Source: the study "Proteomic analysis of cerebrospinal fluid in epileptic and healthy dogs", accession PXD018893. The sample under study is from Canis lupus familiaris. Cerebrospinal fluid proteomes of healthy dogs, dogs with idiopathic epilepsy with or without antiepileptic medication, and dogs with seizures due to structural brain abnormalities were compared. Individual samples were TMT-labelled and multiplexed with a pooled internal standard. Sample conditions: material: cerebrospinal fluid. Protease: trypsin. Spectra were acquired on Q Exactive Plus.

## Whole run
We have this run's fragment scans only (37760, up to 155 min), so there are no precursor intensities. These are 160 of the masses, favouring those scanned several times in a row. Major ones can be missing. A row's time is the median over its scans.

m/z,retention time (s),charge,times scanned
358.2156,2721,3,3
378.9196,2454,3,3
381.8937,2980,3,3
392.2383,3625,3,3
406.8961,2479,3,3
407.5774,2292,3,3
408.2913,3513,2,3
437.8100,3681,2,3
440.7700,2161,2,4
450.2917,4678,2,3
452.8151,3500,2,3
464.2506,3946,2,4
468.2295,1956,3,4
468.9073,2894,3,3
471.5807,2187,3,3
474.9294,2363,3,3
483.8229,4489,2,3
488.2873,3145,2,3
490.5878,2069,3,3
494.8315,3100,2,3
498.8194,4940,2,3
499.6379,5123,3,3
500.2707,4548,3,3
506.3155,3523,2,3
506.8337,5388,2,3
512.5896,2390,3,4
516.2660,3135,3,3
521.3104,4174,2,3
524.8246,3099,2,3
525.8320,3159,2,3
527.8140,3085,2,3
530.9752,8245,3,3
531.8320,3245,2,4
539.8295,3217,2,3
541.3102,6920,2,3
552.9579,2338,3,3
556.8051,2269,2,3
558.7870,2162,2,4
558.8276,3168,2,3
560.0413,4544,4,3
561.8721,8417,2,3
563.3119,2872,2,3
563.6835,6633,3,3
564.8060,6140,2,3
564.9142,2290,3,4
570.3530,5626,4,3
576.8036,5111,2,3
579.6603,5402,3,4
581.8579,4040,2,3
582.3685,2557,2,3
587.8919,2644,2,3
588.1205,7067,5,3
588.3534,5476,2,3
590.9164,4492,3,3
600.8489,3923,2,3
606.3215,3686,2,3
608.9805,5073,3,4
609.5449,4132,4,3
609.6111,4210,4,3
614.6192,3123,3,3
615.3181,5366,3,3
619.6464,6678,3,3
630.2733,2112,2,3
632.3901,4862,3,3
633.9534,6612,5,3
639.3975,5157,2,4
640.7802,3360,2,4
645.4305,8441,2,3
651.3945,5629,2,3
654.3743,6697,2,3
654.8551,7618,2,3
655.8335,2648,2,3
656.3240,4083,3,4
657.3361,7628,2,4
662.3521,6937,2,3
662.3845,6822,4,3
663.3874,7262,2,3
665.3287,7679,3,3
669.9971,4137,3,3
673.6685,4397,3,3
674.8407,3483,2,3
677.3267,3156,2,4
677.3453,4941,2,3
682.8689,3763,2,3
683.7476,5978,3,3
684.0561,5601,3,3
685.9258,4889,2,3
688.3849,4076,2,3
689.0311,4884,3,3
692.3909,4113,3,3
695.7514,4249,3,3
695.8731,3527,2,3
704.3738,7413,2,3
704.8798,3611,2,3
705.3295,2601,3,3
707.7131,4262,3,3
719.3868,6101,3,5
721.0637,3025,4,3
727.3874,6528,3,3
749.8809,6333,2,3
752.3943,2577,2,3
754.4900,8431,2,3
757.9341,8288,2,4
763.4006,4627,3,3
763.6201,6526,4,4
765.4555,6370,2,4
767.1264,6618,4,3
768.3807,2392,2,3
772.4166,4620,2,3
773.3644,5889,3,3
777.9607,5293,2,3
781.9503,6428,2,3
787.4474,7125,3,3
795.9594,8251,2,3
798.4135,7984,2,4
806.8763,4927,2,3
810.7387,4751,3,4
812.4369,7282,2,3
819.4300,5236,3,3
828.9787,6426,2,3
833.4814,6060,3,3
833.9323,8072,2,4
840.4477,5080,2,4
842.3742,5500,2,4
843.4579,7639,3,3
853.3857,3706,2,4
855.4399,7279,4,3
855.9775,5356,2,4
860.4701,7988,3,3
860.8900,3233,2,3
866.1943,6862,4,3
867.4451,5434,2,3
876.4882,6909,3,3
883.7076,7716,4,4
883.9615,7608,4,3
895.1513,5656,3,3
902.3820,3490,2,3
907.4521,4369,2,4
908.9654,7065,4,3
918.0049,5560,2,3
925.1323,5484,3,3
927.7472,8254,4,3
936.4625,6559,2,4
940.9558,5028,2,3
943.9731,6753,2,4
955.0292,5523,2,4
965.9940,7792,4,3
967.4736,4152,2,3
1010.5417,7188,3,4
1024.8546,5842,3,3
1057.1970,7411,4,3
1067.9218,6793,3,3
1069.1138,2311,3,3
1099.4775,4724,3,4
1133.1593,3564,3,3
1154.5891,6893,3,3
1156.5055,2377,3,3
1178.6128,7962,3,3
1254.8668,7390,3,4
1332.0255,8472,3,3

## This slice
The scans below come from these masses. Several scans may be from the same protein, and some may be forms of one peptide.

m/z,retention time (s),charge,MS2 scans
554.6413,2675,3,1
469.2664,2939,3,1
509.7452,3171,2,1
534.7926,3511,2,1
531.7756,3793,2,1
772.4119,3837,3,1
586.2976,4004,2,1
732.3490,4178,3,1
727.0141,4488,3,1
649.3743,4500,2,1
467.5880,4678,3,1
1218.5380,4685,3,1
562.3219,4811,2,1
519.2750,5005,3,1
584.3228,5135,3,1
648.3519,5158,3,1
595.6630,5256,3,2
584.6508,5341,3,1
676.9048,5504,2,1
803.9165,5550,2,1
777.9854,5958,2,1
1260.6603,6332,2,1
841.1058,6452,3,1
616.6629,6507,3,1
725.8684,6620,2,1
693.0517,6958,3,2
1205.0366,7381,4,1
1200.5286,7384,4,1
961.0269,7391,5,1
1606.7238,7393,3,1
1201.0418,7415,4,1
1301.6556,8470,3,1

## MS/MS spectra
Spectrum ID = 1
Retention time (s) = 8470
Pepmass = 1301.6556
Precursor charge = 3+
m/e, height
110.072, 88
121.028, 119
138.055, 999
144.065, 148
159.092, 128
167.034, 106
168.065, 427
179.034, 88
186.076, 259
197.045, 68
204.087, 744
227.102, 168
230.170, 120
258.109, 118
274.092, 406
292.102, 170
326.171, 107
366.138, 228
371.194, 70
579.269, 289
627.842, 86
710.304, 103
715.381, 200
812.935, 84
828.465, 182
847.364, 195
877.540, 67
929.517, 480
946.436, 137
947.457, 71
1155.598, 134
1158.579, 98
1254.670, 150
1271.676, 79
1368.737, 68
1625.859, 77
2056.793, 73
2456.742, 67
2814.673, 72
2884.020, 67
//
Peak assignments: y4 (579.269), y5 (710.304), y6 (847.364), y7 (946.436), y9 (1158.579), y10 (1271.676), b4 (715.381), b5 (828.465), b6 (929.517), b8 (1155.598), b9 (1254.670), PEV internal (326.171), QEL internal (371.194), immonium H (110.072), immonium W (159.092), whole tag (230.170)
Proposed peptide: (+229.16)-VEQELTPEVLQEWLDEMTETLLVVHMPC(+57.02)FR as its M+2 isotope
Assignment confidence: high, 90%
Competing matches: none

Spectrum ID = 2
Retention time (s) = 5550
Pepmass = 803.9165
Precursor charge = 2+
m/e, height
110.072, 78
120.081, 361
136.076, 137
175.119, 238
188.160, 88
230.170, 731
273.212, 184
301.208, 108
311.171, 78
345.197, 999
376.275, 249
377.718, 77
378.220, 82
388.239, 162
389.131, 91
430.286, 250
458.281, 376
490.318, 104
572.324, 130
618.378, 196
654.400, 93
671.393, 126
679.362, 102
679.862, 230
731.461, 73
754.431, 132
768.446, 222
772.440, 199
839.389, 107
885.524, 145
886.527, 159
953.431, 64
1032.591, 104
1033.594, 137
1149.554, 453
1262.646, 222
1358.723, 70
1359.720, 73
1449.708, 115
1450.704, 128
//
Peak assignments: y1 (175.119), y6 (839.389), y7 (953.431), y9 (1149.554), y10 (1262.646), b1 (345.197), b2 (458.281), b4 (654.400), b5 (768.446), a2 (430.286), PVN internal (311.171), PMC(+57.02) internal (389.131), immonium Y (136.076), whole tag (230.170)
Proposed peptide: (+229.16)-DIPVNPMC(+57.02)IYR
Assignment confidence: very high, 99%
Competing matches: none

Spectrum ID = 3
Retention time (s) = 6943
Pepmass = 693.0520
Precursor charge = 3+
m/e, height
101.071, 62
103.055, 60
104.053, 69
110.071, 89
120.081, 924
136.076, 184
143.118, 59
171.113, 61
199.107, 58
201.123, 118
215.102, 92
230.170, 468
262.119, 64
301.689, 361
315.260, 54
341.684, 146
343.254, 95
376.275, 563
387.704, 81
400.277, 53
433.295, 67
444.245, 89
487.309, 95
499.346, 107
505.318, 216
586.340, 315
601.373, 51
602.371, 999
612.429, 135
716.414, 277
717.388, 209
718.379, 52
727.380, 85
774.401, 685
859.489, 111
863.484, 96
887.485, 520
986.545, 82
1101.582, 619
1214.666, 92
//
Peak assignments: y1 (376.275), y2 (505.318), y3 (602.371), y3++ (301.689), y4 (716.414), y5 (863.484), b1 (343.254), b3 (586.340), b4 (717.388), b5 (774.401), b6 (887.485), b7 (986.545), b8 (1101.582), b9 (1214.666), y2-H2O (487.309), a1 (315.260), a6 (859.489), GL-CO internal (143.118), GL internal (171.113), VD internal (215.102), FN internal (262.119), immonium Q (101.071), immonium M (104.053), immonium F (120.081), whole tag (230.170)
Proposed peptide: (+229.16)-LQDMGLVDLFNPEK(+229.16)
Assignment confidence: very high, 99%
Competing matches: none

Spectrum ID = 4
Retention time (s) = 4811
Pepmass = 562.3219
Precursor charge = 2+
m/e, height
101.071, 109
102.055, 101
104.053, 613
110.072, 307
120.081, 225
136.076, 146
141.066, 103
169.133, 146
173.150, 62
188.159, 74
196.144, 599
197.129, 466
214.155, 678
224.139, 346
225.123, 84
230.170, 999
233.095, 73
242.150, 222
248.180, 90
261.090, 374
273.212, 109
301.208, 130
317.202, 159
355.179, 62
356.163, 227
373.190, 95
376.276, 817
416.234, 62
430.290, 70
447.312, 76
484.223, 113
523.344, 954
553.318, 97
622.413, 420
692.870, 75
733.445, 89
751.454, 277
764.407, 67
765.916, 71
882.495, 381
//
Peak assignments: y1 (376.276), y2 (523.344), y3 (622.413), y4 (751.454), y5 (882.495), b2 (242.150), b3 (373.190), y4-H2O (733.445), b2-H2O (224.139), b2-NH3 (225.123), b3-H2O (355.179), b3-NH3 (356.163), b4-H2O (484.223), a1 (101.071), a2 (214.155), p-H2O++ (553.318), ME-CO internal (233.095), ME internal (261.090), immonium E (102.055), immonium M (104.053), immonium F (120.081), whole tag (230.170)
Proposed peptide: QLMEVFK(+229.16)
Assignment confidence: very high, 99%
Competing matches: none

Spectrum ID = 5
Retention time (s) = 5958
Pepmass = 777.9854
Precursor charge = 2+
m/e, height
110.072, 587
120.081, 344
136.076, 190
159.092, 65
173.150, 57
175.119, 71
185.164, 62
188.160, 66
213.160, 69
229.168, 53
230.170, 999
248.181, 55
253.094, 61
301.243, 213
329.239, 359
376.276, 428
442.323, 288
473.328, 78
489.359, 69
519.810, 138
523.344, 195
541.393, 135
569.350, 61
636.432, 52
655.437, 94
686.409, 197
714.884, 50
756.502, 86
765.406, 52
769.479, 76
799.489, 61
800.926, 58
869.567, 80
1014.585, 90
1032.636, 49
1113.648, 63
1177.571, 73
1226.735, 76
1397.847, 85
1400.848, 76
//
Peak assignments: y1 (376.276), y2 (523.344), y3 (686.409), y4 (799.489), y6 (1014.585), y7 (1113.648), y8 (1226.735), b1 (329.239), b2 (442.323), b3 (541.393), b4 (655.437), b6 (869.567), b7 (1032.636), a1 (301.243), p-NH3++ (769.479), LV-CO internal (185.164), LV internal (213.160), immonium F (120.081), immonium Y (136.076), whole tag (230.170)
Proposed peptide: (+229.16)-VLVNTIYFK(+229.16)
Assignment confidence: very high, 99%
Competing matches: none

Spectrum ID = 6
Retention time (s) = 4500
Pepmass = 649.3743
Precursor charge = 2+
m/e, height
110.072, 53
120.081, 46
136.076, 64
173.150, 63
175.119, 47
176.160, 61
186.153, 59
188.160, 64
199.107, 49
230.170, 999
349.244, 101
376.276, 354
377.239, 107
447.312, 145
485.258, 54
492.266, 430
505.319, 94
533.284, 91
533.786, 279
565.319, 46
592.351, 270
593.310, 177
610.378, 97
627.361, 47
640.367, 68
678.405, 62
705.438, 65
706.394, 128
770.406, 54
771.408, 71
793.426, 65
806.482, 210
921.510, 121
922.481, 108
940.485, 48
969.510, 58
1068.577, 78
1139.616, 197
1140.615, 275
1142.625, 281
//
Peak assignments: y1 (376.276), y2 (505.319), y3 (592.351), y4 (705.438), y5 (806.482), y6 (921.510), b1 (377.239), b2 (492.266), b3 (593.310), b4 (706.394), b5 (793.426), b6 (922.481), a1 (349.244), a3 (565.319), a4 (678.405), p-H2O++ (640.367), immonium F (120.081), whole tag (230.170)
Proposed peptide: (+229.16)-FDTISEK(+229.16)
Assignment confidence: very high, 99%
Competing matches: none

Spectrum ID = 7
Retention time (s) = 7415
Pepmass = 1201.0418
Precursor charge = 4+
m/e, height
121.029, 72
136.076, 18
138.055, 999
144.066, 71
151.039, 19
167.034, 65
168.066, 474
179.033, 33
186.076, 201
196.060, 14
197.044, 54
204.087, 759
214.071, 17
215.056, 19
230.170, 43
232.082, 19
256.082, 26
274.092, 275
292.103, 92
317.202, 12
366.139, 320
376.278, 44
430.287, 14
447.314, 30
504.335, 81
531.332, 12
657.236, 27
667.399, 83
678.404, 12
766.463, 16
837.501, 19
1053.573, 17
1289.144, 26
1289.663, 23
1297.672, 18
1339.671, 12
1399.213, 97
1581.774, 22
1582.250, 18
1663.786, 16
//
Peak assignments: y1 (376.278), y2 (447.314), y3 (504.335), y4 (667.399), y5 (766.463), y6 (837.501), y8 (1053.573), b1 (317.202), b2 (430.287), b3 (531.332), b4 (678.404), HexNAc fragment (138.055), HexNAc fragment (144.066), HexNAc-2H2O (168.066), HexNAc-H2O (186.076), HexNAc (204.087), NeuAc-H2O (274.092), NeuAc (292.103), HexHexNAc (366.139), HexHexNAcNeuAc (657.236), Y0++ (1297.672), Y1++ (1399.213), Y3++ (1581.774), immonium Y (136.076), whole tag (230.170)
Proposed peptide: (+229.16)-SLTFN(+2204.77)ETYQDISEAVYGAK(+229.16) as its M+2 isotope
Assignment confidence: high, 90%
Competing matches: none

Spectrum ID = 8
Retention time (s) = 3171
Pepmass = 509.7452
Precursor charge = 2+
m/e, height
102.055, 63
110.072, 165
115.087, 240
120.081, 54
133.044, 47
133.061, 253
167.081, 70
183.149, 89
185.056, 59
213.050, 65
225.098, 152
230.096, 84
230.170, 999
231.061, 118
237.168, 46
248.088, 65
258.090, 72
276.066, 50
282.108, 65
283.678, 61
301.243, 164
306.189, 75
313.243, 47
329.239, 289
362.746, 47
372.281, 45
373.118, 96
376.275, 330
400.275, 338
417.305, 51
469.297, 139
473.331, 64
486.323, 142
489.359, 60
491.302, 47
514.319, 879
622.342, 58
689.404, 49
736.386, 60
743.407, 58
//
Peak assignments: y1 (133.061), y2 (248.088), b1 (329.239), b2 (400.275), b3 (514.319), y2-NH3 (231.061), a1 (301.243), a2 (372.281), a3 (486.323), PC(+57.02)D internal (373.118), immonium C(cam) (133.044), whole tag (230.170)
Proposed peptide: (+229.16)-VANPC(+57.02)DN
Assignment confidence: very high, 98%
Competing matches: none

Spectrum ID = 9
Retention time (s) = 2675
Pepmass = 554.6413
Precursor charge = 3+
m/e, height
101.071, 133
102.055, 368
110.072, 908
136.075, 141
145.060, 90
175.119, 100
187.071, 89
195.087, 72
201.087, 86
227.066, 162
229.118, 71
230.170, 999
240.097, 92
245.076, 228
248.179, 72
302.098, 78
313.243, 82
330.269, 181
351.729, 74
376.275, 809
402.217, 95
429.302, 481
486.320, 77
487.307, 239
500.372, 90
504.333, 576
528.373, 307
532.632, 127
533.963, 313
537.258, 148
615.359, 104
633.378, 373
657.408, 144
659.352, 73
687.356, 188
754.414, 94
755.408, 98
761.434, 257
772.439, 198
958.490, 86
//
Peak assignments: y1 (376.275), y2 (504.333), y3 (633.378), y5 (761.434), b2 (429.302), b3 (528.373), b4 (657.408), b5 (772.439), y2-H2O (486.320), y2-NH3 (487.307), y3-H2O (615.359), b5-NH3 (755.408), a1 (330.269), a3 (500.372), EG internal (187.071), AE internal (201.087), ED-H2O internal (227.066), VE internal (229.118), ED internal (245.076), DEG internal (302.098), immonium Q (101.071), immonium E (102.055), whole tag (230.170)
Proposed peptide: K(+229.16)AVEDEGAEQK(+229.16)
Assignment confidence: high, 95%
Competing matches: (+229.16)-KAVEDEGAEQK(+229.16) - very low, 5%

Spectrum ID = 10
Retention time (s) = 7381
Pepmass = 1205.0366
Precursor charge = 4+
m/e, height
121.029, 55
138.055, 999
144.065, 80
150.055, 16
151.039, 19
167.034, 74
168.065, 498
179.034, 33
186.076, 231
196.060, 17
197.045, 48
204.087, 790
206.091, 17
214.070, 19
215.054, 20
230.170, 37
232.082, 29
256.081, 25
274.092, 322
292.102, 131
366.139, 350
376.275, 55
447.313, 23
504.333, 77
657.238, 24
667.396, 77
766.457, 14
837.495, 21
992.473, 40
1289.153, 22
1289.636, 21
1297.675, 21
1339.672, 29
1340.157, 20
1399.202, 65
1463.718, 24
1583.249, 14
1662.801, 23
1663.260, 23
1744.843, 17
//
Peak assignments: y1 (376.275), y2 (447.313), y3 (504.333), y4 (667.396), y5 (766.457), y6 (837.495), HexNAc fragment (138.055), HexNAc fragment (144.065), HexNAc-2H2O (168.065), HexNAc-H2O (186.076), HexNAc (204.087), HexHexNAc (366.139), Y0++ (1297.675), Y1++ (1399.202), Y4++ (1662.801), whole tag (230.170)
Proposed peptide: (+229.16)-SLTFNETYQDISEAVYGAK(+229.16), glycosylated (about 2223 Da of glycan, composition uncertain)
Assignment confidence: high, 90%
Competing matches: none

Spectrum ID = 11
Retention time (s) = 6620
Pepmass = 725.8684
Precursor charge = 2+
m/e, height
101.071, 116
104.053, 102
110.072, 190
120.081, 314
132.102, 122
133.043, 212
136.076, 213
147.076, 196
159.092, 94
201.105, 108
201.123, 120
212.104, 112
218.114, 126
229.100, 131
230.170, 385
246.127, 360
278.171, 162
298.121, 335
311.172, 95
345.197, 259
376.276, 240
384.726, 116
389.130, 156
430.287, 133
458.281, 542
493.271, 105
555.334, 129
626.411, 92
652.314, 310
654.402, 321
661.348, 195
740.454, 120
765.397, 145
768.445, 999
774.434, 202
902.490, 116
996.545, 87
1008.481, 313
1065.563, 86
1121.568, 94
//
Relative to scan 2, this peptide measures about 156.10 Da lighter. Recurring here: that scan's b1, b2, b4 and b5.
Peak assignments: b1 (345.197), b2 (458.281), b3 (555.334), b4 (654.402), b5 (768.445), b7 (996.545), a2 (430.287), a4 (626.411), a5 (740.454), PVN internal (311.172), PMC(+57.02) internal (389.130), immonium M (104.053), immonium C(cam) (133.043), immonium Y (136.076), whole tag (230.170)
Proposed peptide: (+229.16)-DIPVNPMC(+57.02)IY
Assignment confidence: very high, 99%
Competing matches: none

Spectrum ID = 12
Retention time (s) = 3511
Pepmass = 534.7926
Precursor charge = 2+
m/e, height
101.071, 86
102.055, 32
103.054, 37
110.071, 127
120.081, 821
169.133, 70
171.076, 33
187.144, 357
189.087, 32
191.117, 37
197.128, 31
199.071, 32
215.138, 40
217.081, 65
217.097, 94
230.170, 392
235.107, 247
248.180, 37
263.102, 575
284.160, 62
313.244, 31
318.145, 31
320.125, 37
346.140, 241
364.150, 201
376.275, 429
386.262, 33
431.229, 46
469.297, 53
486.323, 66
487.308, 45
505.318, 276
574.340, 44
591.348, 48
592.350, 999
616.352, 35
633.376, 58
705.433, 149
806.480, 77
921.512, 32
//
Compared with scan 6, the neutral mass is about 229.16 Da lighter. Recurring here: scan 6's y1, y2, y3, y4, y5 and y6. Shifted by that mass: that scan's b2 to 263.102, b3 to 364.150.
Peak assignments: y1 (376.275), y2 (505.318), y3 (592.350), y4 (705.433), y5 (806.480), y6 (921.512), b2 (263.102), b3 (364.150), y2-H2O (487.308), y3-H2O (574.340), b3-H2O (346.140), a2 (235.107), TI-CO internal (187.144), DT-CO internal (189.087), TI-H2O internal (197.128), DT-H2O internal (199.071), TI internal (215.138), DT internal (217.081), immonium E (102.055), immonium F (120.081), whole tag (230.170)
Proposed peptide: FDTISEK(+229.16)
Assignment confidence: very high, 99%
Competing matches: none

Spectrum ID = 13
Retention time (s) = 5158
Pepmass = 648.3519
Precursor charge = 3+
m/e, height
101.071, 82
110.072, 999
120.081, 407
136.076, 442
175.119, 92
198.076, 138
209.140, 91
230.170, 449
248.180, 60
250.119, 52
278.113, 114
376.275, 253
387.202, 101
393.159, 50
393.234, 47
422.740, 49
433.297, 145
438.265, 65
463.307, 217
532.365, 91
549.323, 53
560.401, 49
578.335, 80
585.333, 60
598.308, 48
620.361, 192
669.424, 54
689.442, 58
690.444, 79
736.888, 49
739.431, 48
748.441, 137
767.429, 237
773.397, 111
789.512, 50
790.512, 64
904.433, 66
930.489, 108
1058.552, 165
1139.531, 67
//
Peak assignments: y1 (376.275), y2 (463.307), y3 (578.335), y5 (748.441), b3 (549.323), b4 (620.361), b5 (767.429), b6 (930.489), b7 (1058.552), b8++ (598.308), a5 (739.431), immonium Q (101.071), immonium H (110.072), immonium F (120.081), immonium Y (136.076), whole tag (230.170)
Proposed peptide: (+229.16)-FATAFYQHVADSK(+229.16)
Assignment confidence: very high, 99%
Competing matches: none

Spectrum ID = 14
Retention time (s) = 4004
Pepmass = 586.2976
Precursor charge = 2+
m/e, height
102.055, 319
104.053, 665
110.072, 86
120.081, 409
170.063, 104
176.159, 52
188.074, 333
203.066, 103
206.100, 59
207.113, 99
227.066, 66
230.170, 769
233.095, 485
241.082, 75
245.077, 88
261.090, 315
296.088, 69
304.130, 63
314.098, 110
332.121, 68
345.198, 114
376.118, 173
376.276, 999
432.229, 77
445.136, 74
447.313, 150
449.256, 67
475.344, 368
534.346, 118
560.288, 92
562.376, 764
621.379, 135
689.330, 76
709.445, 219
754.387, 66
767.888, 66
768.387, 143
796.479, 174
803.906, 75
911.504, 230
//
Peak assignments: y1 (376.276), y2 (475.344), y3 (562.376), y4 (709.445), y5 (796.479), y6 (911.504), b2 (261.090), b3 (376.118), b4-H2O (445.136), a2 (233.095), DS internal (203.066), ED-H2O internal (227.066), ED internal (245.077), immonium E (102.055), immonium M (104.053), immonium F (120.081), whole tag (230.170)
Proposed peptide: MEDSFSVK(+229.16)
Assignment confidence: very high, 99%
Competing matches: none

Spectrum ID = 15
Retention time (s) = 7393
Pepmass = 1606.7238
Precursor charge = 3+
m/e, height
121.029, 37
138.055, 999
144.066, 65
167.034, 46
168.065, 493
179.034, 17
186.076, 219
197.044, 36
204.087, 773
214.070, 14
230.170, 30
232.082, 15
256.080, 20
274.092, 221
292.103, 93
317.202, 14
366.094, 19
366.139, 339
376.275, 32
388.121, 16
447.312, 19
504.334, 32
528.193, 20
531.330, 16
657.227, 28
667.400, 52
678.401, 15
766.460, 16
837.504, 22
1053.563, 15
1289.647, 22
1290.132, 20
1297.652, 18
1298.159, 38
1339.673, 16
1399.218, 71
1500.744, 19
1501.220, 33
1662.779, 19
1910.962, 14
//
Peak assignments: y1 (376.275), y2 (447.312), y3 (504.334), y4 (667.400), y5 (766.460), y6 (837.504), y8 (1053.563), b1 (317.202), b3 (531.330), b4 (678.401), HexNAc fragment (138.055), HexNAc fragment (144.066), HexNAc-2H2O (168.065), HexNAc-H2O (186.076), HexNAc (204.087), HexHexNAc (366.139), Hex2HexNAc (528.193), Y1++ (1399.218), Y2++ (1500.744), whole tag (230.170)
Proposed peptide: (+229.16)-SLTFNETYQDISEAVYGAK(+229.16) carrying about 2223 Da of N-glycan of unsettled composition, taking the precursor as the M+1 isotope peak
Assignment confidence: high, 90%
Competing matches: none

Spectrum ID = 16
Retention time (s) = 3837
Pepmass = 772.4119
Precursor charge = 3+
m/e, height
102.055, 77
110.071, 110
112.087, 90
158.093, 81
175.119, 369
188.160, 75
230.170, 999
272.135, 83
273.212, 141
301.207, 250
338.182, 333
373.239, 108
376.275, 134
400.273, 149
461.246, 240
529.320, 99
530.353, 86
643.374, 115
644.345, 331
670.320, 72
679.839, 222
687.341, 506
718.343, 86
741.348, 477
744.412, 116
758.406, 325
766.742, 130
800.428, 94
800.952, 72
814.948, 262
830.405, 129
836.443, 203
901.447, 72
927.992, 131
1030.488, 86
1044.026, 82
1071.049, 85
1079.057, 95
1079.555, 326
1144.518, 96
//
Peak assignments: y1 (175.119), y4 (461.246), y6 (687.341), y7 (800.428), y9++ (643.374), y13++ (836.443), b1 (301.207), b2 (400.273), b3 (529.320), b4 (644.345), b6 (830.405), b7 (901.447), b8 (1030.488), b10++ (758.406), b11++ (814.948), b13++ (927.992), b16++ (1071.049), y1-NH3 (158.093), y2-NH3 (272.135), y6-NH3 (670.320), a1 (273.212), p-NH3+++ (766.742), immonium E (102.055), immonium R-NH3 (112.087), whole tag (230.170)
Proposed peptide: (+229.16)-AVEDEGAEQK(+229.16)IPEATNR
Assignment confidence: very high, 99%
Competing matches: none

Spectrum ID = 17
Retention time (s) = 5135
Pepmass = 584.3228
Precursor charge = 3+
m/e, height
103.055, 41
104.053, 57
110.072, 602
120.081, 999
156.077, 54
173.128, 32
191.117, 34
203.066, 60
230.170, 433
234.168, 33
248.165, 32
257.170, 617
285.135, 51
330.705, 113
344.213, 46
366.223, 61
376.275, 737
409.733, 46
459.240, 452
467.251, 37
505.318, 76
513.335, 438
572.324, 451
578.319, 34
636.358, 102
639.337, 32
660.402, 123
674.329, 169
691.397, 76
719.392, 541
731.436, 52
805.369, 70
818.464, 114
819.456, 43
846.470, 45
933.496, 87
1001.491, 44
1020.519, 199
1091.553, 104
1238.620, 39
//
Peak assignments: y1 (376.275), y2 (513.335), y2++ (257.170), y3 (660.402), y3++ (330.705), y4 (731.436), y4++ (366.223), y5 (846.470), y6 (933.496), y6++ (467.251), b1 (344.213), b2 (459.240), b3 (572.324), b4 (719.392), b5 (818.464), b7 (1020.519), b8 (1091.553), b9 (1238.620), a4 (691.397), p-H2O+++ (578.319), SD internal (203.066), FH internal (285.135), immonium H (110.072), immonium F (120.081), whole tag (230.170)
Proposed peptide: (+229.16)-NDLFVSDAFHK(+229.16)
Assignment confidence: very high, 99%
Competing matches: none

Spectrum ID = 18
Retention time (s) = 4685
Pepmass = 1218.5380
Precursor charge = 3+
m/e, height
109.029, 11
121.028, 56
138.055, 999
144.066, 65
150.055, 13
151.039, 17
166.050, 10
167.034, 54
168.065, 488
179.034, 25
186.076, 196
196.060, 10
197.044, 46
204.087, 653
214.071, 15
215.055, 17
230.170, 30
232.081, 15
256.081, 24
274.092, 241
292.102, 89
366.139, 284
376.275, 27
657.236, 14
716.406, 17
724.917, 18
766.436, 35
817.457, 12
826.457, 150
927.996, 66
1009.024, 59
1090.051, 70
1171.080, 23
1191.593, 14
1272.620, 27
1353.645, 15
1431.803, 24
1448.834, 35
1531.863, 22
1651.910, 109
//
Peak assignments: -
Proposed peptide: not identified

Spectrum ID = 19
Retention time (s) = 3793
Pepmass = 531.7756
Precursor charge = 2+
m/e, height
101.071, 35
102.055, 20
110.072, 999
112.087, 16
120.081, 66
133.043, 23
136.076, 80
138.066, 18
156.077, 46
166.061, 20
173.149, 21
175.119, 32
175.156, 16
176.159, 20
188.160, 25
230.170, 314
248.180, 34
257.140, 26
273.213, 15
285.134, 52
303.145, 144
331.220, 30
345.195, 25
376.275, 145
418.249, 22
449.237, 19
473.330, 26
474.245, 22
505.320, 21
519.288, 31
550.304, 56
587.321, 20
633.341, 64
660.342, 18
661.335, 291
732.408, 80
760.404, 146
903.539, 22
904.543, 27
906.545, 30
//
Peak assignments: y2 (303.145), b1 (331.220), b2 (418.249), b4 (661.335), b5 (760.404), b6++ (449.237), y2-H2O (285.134), a4 (633.341), a5 (732.408), immonium Q (101.071), immonium H (110.072), immonium F (120.081), whole tag (230.170)
Proposed peptide: (+229.16)-TSDQVHF
Assignment confidence: high, 95%
Competing matches: none

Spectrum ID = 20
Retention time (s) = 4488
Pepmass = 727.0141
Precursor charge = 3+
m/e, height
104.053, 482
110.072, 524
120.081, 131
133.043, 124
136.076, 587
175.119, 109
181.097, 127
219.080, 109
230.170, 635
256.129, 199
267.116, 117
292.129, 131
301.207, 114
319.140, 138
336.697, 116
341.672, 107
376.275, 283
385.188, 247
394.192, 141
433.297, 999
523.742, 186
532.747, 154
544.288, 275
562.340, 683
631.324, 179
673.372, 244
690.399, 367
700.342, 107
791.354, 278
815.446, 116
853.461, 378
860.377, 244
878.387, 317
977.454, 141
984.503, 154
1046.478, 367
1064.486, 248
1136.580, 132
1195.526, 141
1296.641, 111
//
Peak assignments: y1 (376.275), y2 (433.297), y3 (562.340), y4 (690.399), y5 (853.461), y6 (984.503), b1 (301.207), b4 (544.288), b5 (631.324), b6 (791.354), b7 (878.387), b8 (977.454), b9 (1064.486), b10 (1195.526), y4-NH3 (673.372), y4-H2O++ (336.697), b7-H2O (860.377), b9-H2O (1046.478), SM internal (219.080), YQ internal (292.129), immonium M (104.053), immonium C(cam) (133.043), immonium Y (136.076), whole tag (230.170)
Proposed peptide: (+229.16)-AGGESC(+57.02)SVSMMYQEGK(+229.16)
Assignment confidence: very high, 99%
Competing matches: none

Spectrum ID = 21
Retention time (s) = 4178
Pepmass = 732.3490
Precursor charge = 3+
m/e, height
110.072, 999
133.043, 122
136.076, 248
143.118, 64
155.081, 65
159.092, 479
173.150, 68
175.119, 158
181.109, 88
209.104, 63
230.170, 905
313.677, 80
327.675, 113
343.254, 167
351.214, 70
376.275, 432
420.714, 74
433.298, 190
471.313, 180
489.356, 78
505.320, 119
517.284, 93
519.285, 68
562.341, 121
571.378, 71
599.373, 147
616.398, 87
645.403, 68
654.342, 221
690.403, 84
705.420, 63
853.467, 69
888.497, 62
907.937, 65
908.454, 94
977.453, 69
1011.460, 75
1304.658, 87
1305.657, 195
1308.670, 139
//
Peak assignments: y1 (376.275), y2 (433.298), y3 (562.341), y4 (690.403), y5 (853.467), b8 (977.453), immonium C(cam) (133.043), immonium Y (136.076), whole tag (230.170)
Proposed peptide: (+229.16)-AGGESC(+57.02)SVSMM(+15.99)YQEGK(+229.16)
Assignment confidence: low, 50%
Competing matches: (+229.16)-AGGESC(+57.02)SVSM(+15.99)MYQEGK(+229.16) - low, 40%

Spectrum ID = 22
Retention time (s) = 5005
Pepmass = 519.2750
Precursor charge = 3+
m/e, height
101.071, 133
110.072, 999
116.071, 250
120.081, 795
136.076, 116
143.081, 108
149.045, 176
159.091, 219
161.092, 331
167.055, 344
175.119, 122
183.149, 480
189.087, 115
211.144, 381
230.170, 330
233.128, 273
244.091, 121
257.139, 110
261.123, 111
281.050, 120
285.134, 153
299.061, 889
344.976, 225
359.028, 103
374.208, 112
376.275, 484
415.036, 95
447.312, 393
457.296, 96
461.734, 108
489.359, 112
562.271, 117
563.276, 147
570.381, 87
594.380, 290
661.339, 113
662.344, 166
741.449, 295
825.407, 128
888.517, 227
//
Peak assignments: y1 (376.275), y2 (447.312), y3 (594.380), y4 (741.449), y5 (888.517), b2 (189.087), a2 (161.092), immonium Q (101.071), immonium H (110.072), immonium F (120.081), whole tag (230.170)
Proposed peptide: TSDQVHFFFAK(+229.16)
Assignment confidence: very high, 99%
Competing matches: none

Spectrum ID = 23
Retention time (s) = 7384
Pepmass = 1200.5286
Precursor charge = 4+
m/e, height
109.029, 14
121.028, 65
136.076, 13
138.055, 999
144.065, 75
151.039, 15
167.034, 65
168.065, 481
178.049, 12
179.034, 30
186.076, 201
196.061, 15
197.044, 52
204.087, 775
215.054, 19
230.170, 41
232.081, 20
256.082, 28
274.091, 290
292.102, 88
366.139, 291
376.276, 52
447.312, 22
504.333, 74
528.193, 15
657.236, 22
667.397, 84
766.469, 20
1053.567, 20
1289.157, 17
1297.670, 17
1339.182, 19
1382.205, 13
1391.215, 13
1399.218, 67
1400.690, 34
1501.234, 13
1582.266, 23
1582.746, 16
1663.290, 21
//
Peak assignments: y1 (376.276), y2 (447.312), y3 (504.333), y4 (667.397), y5 (766.469), y8 (1053.567), HexNAc fragment (138.055), HexNAc fragment (144.065), HexNAc-2H2O (168.065), HexNAc-H2O (186.076), HexNAc (204.087), NeuAc-H2O (274.091), NeuAc (292.102), HexHexNAc (366.139), Hex2HexNAc (528.193), HexHexNAcNeuAc (657.236), Y0++ (1297.670), Y1++ (1399.218), immonium Y (136.076), whole tag (230.170)
Proposed peptide: (+229.16)-SLTFN(+2204.77)ETYQDISEAVYGAK(+229.16)
Assignment confidence: high, 90%
Competing matches: none

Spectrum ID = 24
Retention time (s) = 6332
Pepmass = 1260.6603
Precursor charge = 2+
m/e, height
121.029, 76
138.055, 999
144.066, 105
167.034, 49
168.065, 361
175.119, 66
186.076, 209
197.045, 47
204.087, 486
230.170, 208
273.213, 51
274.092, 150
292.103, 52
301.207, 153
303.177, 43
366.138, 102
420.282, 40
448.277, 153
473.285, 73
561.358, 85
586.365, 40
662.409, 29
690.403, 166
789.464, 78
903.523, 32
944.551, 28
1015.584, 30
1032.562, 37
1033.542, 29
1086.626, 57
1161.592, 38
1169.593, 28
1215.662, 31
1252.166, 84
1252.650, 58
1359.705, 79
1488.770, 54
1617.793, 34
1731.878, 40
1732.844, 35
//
Peak assignments: y1 (175.119), y3 (303.177), y5 (473.285), y6 (586.365), y10 (944.551), y11 (1015.584), y12 (1086.626), y13 (1215.662), y15 (1359.705), y16 (1488.770), y17 (1617.793), y18 (1731.878), b1 (301.207), b2 (448.277), b3 (561.358), b4 (690.403), b5 (789.464), b6 (903.523), b7 (1032.562), b8 (1161.592), a1 (273.213), a2 (420.282), a4 (662.409), p-NH3++ (1252.166), whole tag (230.170)
Proposed peptide: (+229.16)-AFLEVNEEGSEAAASTVIGIAGR
Assignment confidence: very high, 99%
Competing matches: none

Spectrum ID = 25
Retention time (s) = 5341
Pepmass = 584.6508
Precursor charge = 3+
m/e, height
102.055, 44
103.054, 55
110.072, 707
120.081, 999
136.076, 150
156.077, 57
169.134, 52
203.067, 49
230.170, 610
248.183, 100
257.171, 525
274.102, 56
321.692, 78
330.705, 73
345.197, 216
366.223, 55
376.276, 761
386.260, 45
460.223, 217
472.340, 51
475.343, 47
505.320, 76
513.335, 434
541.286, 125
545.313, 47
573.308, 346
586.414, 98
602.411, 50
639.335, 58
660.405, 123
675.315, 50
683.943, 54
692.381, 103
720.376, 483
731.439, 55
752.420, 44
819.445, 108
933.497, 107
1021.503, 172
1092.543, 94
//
Against scan 17, this peptide measures about 0.98 Da heavier. The peaks in common include scan 17's y1, y2, y2++, y3, y3++, y4, y4++ and y6. Shifted by that mass: scan 17's b1 to 345.197, b2 to 460.223, b3 to 573.308, b4 to 720.376, b5 to 819.445.
Peak assignments: y1 (376.276), y2 (513.335), y2++ (257.171), y3 (660.405), y3++ (330.705), y4 (731.439), y4++ (366.223), y6 (933.497), b1 (345.197), b2 (460.223), b3 (573.308), b4 (720.376), b5 (819.445), b7 (1021.503), b8 (1092.543), a3 (545.313), a4 (692.381), SD internal (203.067), SDA internal (274.102), immonium H (110.072), immonium F (120.081), whole tag (230.170)
Proposed peptide: (+229.16)-N(+0.98)DLFVSDAFHK(+229.16)
Assignment confidence: very high, 99%
Competing matches: none

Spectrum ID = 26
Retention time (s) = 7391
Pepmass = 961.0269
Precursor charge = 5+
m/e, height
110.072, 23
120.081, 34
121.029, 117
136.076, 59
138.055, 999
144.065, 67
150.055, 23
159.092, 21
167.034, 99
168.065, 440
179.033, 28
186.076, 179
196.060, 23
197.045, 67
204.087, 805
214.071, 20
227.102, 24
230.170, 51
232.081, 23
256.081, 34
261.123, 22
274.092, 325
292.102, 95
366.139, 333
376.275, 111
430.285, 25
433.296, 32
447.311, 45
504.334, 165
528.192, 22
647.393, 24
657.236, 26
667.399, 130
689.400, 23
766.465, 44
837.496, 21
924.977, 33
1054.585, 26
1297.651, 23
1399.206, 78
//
Peak assignments: -
Proposed peptide: no confident match

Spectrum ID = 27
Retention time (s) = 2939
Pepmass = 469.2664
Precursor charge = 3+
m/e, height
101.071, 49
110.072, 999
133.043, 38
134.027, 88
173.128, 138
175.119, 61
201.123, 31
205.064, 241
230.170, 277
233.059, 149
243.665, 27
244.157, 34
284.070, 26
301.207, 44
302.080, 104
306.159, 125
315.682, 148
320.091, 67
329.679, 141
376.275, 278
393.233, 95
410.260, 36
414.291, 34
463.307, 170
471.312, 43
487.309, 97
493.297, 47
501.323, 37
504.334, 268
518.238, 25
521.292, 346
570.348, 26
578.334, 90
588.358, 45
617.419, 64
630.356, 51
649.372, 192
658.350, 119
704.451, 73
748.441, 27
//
Relative to scan 13, the neutral mass is about 537.26 Da lighter. Recurring here: that scan's y1, y2, y3 and y5. Moved by the same mass, divided by the ion's charge: that scan's b6 to 393.233 (b1 here), b7 to 521.292 (b2 here), b8++ to 329.679 (b3++ here).
Peak assignments: y1 (376.275), y2 (463.307), y3 (578.334), y4 (649.372), y5 (748.441), b1 (393.233), b2 (521.292), b3 (658.350), b3++ (329.679), a2 (493.297), a3 (630.356), immonium Q (101.071), immonium H (110.072), whole tag (230.170)
Proposed peptide: (+229.16)-YQHVADSK(+229.16)
Assignment confidence: very high, 99%
Competing matches: none

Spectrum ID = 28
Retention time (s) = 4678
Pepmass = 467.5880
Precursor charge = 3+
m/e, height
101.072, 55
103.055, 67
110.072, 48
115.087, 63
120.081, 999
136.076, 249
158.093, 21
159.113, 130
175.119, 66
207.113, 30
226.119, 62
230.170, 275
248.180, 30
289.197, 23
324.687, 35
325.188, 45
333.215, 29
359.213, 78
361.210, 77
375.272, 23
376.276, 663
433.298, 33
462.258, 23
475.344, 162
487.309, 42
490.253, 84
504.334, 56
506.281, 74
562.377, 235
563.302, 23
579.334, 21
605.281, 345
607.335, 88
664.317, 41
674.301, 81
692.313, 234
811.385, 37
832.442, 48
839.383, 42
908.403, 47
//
Compared with scan 14, the neutral mass is about 229.16 Da heavier. Recurring here: scan 14's y1, y2 and y3. Moved by the same mass: scan 14's b2 to 490.253, b3 to 605.281.
Peak assignments: y1 (376.276), y2 (475.344), y3 (562.377), b1 (361.210), b2 (490.253), b3 (605.281), b4 (692.313), b5 (839.383), b4-H2O (674.301), b6-H2O (908.403), a1 (333.215), a2 (462.258), a4 (664.317), a5 (811.385), immonium F (120.081), whole tag (230.170)
Proposed peptide: (+229.16)-MEDSFSVK(+229.16)
Assignment confidence: very high, 99%
Competing matches: none

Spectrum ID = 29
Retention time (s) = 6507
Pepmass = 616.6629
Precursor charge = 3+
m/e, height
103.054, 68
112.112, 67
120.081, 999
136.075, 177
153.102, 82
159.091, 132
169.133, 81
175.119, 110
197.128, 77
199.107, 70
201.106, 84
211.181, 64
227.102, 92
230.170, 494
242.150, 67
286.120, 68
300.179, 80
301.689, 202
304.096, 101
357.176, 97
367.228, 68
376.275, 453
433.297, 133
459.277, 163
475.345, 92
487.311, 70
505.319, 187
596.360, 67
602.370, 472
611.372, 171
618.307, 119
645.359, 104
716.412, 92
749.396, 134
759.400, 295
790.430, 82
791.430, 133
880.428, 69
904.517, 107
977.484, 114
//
Against scan 3, the neutral mass is about 229.17 Da lighter. Recurring here: that scan's y1, y2, y3, y3++ and y4. Shifted by that mass: scan 3's b3 to 357.176.
Peak assignments: y1 (376.275), y2 (505.319), y3 (602.370), y3++ (301.689), y4 (716.412), b2 (242.150), b3 (357.176), y2-H2O (487.311), PE-CO internal (199.107), PE internal (227.102), DMG internal (304.096), immonium F (120.081), whole tag (230.170)
Proposed peptide: LQDMGLVDLFNPEK(+229.16)
Assignment confidence: high, 85%
Competing matches: another sequence or form - very low, 15%

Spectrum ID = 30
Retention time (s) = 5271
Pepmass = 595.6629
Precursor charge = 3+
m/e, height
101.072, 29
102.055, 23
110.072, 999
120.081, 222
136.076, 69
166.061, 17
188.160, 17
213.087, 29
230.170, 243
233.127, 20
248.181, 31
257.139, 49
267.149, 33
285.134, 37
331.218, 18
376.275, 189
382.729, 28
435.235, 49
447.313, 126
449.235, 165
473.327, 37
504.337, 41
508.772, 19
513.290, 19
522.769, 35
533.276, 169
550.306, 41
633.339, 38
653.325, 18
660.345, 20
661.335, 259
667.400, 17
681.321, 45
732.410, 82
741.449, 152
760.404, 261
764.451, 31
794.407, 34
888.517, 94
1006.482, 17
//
Relative to scan 22, this peptide measures about 229.16 Da heavier. Recurring here: scan 22's y1, y2, y4 and y5.
Peak assignments: y1 (376.275), y2 (447.313), y4 (741.449), y5 (888.517), y6++ (513.290), b1 (331.218), b3 (533.276), b4 (661.335), b5 (760.404), b6++ (449.235), b7++ (522.769), a4 (633.339), a5 (732.410), HF-CO internal (257.139), HF internal (285.134), immonium Q (101.072), immonium H (110.072), immonium F (120.081), whole tag (230.170)
Proposed peptide: (+229.16)-TSDQVHFFFAK(+229.16)
Assignment confidence: very high, 99%
Competing matches: none

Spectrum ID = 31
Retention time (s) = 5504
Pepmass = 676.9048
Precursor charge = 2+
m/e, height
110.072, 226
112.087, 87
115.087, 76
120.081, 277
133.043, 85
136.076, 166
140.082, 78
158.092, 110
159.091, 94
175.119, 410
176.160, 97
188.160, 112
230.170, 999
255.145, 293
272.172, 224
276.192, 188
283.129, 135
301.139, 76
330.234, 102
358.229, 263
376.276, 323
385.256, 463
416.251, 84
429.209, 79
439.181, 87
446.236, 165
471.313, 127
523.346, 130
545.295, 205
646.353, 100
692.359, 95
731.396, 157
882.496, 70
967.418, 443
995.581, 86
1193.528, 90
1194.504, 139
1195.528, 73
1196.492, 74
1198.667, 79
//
Against scan 4, the neutral mass is about 229.17 Da heavier. Shared peaks include scan 4's y1, y2 and y5. Shifted by that mass: scan 4's b2 to 471.313.
Peak assignments: y1 (376.276), y2 (523.346), y5 (882.496), y6 (995.581), b1 (358.229), b2 (471.313), b4 (731.396), a1 (330.234), immonium F (120.081), whole tag (230.170)
Proposed peptide: (+229.16)-QLMEVFK(+229.16)
Assignment confidence: very high, 99%
Competing matches: none

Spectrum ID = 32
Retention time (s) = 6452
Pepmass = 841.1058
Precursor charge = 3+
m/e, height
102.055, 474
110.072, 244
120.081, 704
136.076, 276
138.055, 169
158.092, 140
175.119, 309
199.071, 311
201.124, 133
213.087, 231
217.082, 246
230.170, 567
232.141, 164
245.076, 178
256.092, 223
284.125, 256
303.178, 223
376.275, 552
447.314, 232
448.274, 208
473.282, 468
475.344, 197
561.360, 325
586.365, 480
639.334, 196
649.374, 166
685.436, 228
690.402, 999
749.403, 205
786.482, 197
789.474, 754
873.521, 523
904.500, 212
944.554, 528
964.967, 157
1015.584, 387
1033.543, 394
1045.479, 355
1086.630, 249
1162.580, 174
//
Against scan 24, the neutral mass is about 0.99 Da heavier. Shared peaks include that scan's b5, y1, y3, y5, y6, y10, y11 and y12. Moved by the same mass: that scan's b6 to 904.500, b7 to 1033.543, b8 to 1162.580.
Peak assignments: y1 (175.119), y2 (232.141), y3 (303.178), y5 (473.282), y6 (586.365), y7 (685.436), y8 (786.482), y9 (873.521), y10 (944.554), y11 (1015.584), y12 (1086.630), b2 (448.274), b3 (561.360), b4 (690.402), b5 (789.474), b6 (904.500), b7 (1033.543), b8 (1162.580), y1-NH3 (158.092), SE-H2O internal (199.071), TV internal (201.124), SE internal (217.082), N(+0.98)E internal (245.076), immonium E (102.055), immonium F (120.081), whole tag (230.170)
Proposed peptide: (+229.16)-AFLEVN(+0.98)EEGSEAAASTVIGIAGR
Assignment confidence: very high, 99%
Competing matches: none

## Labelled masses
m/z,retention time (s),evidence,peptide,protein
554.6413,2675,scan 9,K(+229.16)AVEDEGAEQK(+229.16) (site uncertain),Antithrombin-III (A0A8C0M2D1)
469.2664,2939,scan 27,(+229.16)-YQHVADSK(+229.16),Antithrombin-III (A0A8C0M2D1)
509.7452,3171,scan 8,(+229.16)-VANPC(+57.02)DN,Antithrombin-III (A0A8C0M2D1)
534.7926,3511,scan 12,FDTISEK(+229.16),Antithrombin-III (A0A8C0M2D1)
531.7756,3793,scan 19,(+229.16)-TSDQVHF,Antithrombin-III (A0A8C0M2D1)
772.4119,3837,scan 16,(+229.16)-AVEDEGAEQK(+229.16)IPEATNR,Antithrombin-III (A0A8C0M2D1)
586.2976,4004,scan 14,MEDSFSVK(+229.16),Antithrombin-III (A0A8C0M2D1)
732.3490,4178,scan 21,(+229.16)-AGGESC(+57.02)SVSMM(+15.99)YQEGK(+229.16) (site uncertain),Antithrombin-III (A0A8C0M2D1)
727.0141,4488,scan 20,(+229.16)-AGGESC(+57.02)SVSMMYQEGK(+229.16),Antithrombin-III (A0A8C0M2D1)
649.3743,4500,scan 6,(+229.16)-FDTISEK(+229.16),Antithrombin-III (A0A8C0M2D1)
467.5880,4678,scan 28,(+229.16)-MEDSFSVK(+229.16),Antithrombin-III (A0A8C0M2D1)
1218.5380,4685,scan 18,unknown,-
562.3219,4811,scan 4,QLMEVFK(+229.16),Antithrombin-III (A0A8C0M2D1)
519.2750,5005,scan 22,TSDQVHFFFAK(+229.16),Antithrombin-III (A0A8C0M2D1)
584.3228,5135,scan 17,(+229.16)-NDLFVSDAFHK(+229.16),Antithrombin-III (A0A8C0M2D1)
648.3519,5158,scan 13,(+229.16)-FATAFYQHVADSK(+229.16),Antithrombin-III (A0A8C0M2D1)
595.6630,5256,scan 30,(+229.16)-TSDQVHFFFAK(+229.16),Antithrombin-III (A0A8C0M2D1)
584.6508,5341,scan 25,(+229.16)-N(+0.98)DLFVSDAFHK(+229.16),Antithrombin-III (A0A8C0M2D1)
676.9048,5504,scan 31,(+229.16)-QLMEVFK(+229.16),Antithrombin-III (A0A8C0M2D1)
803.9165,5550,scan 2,(+229.16)-DIPVNPMC(+57.02)IYR,Antithrombin-III (A0A8C0M2D1)
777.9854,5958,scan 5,(+229.16)-VLVNTIYFK(+229.16),Antithrombin-III (A0A8C0M2D1)
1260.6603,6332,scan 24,(+229.16)-AFLEVNEEGSEAAASTVIGIAGR,Antithrombin-III (A0A8C0M2D1)
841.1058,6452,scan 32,(+229.16)-AFLEVN(+0.98)EEGSEAAASTVIGIAGR,Antithrombin-III (A0A8C0M2D1)
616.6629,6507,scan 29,LQDMGLVDLFNPEK(+229.16),Antithrombin-III (A0A8C0M2D1)
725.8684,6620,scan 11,(+229.16)-DIPVNPMC(+57.02)IY,Antithrombin-III (A0A8C0M2D1)
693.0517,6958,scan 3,(+229.16)-LQDMGLVDLFNPEK(+229.16),Antithrombin-III (A0A8C0M2D1)
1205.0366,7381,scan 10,"(+229.16)-SLTFNETYQDISEAVYGAK(+229.16), glycosylated (about 2223 Da of glycan, composition uncertain)",Antithrombin-III (A0A8C0M2D1)
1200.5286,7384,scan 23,(+229.16)-SLTFN(+2204.77)ETYQDISEAVYGAK(+229.16),Antithrombin-III (A0A8C0M2D1)
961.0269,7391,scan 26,unknown,-
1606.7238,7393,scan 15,"(+229.16)-SLTFNETYQDISEAVYGAK(+229.16), glycosylated (about 2223 Da of glycan, composition uncertain), taking the precursor as the M+1 isotope peak",Antithrombin-III (A0A8C0M2D1)
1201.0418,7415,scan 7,(+229.16)-SLTFN(+2204.77)ETYQDISEAVYGAK(+229.16) as its M+2 isotope,Antithrombin-III (A0A8C0M2D1)
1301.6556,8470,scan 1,(+229.16)-VEQELTPEVLQEWLDEMTETLLVVHMPC(+57.02)FR as its M+2 isotope,Antithrombin-III (A0A8C0M2D1)

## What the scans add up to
- Scans 1, 2, 3, 4, 5, 6, 7, 8, 9, 10, 11, 12, 13, 14, 15, 16, 17, 19, 20, 21, 22, 23, 24, 25, 27, 28, 29, 30, 31 and 32: 19 peptides of Antithrombin-III (A0A8C0M2D1). These scans cover residues 1203-1213, 1218-1235, 1247-1259, 1290-1314, 1340-1358, 1403-1411, 1431-1446, 1484-1521, 1524-1537, 1549-1582 and 1615-1621 of its 1621 residues.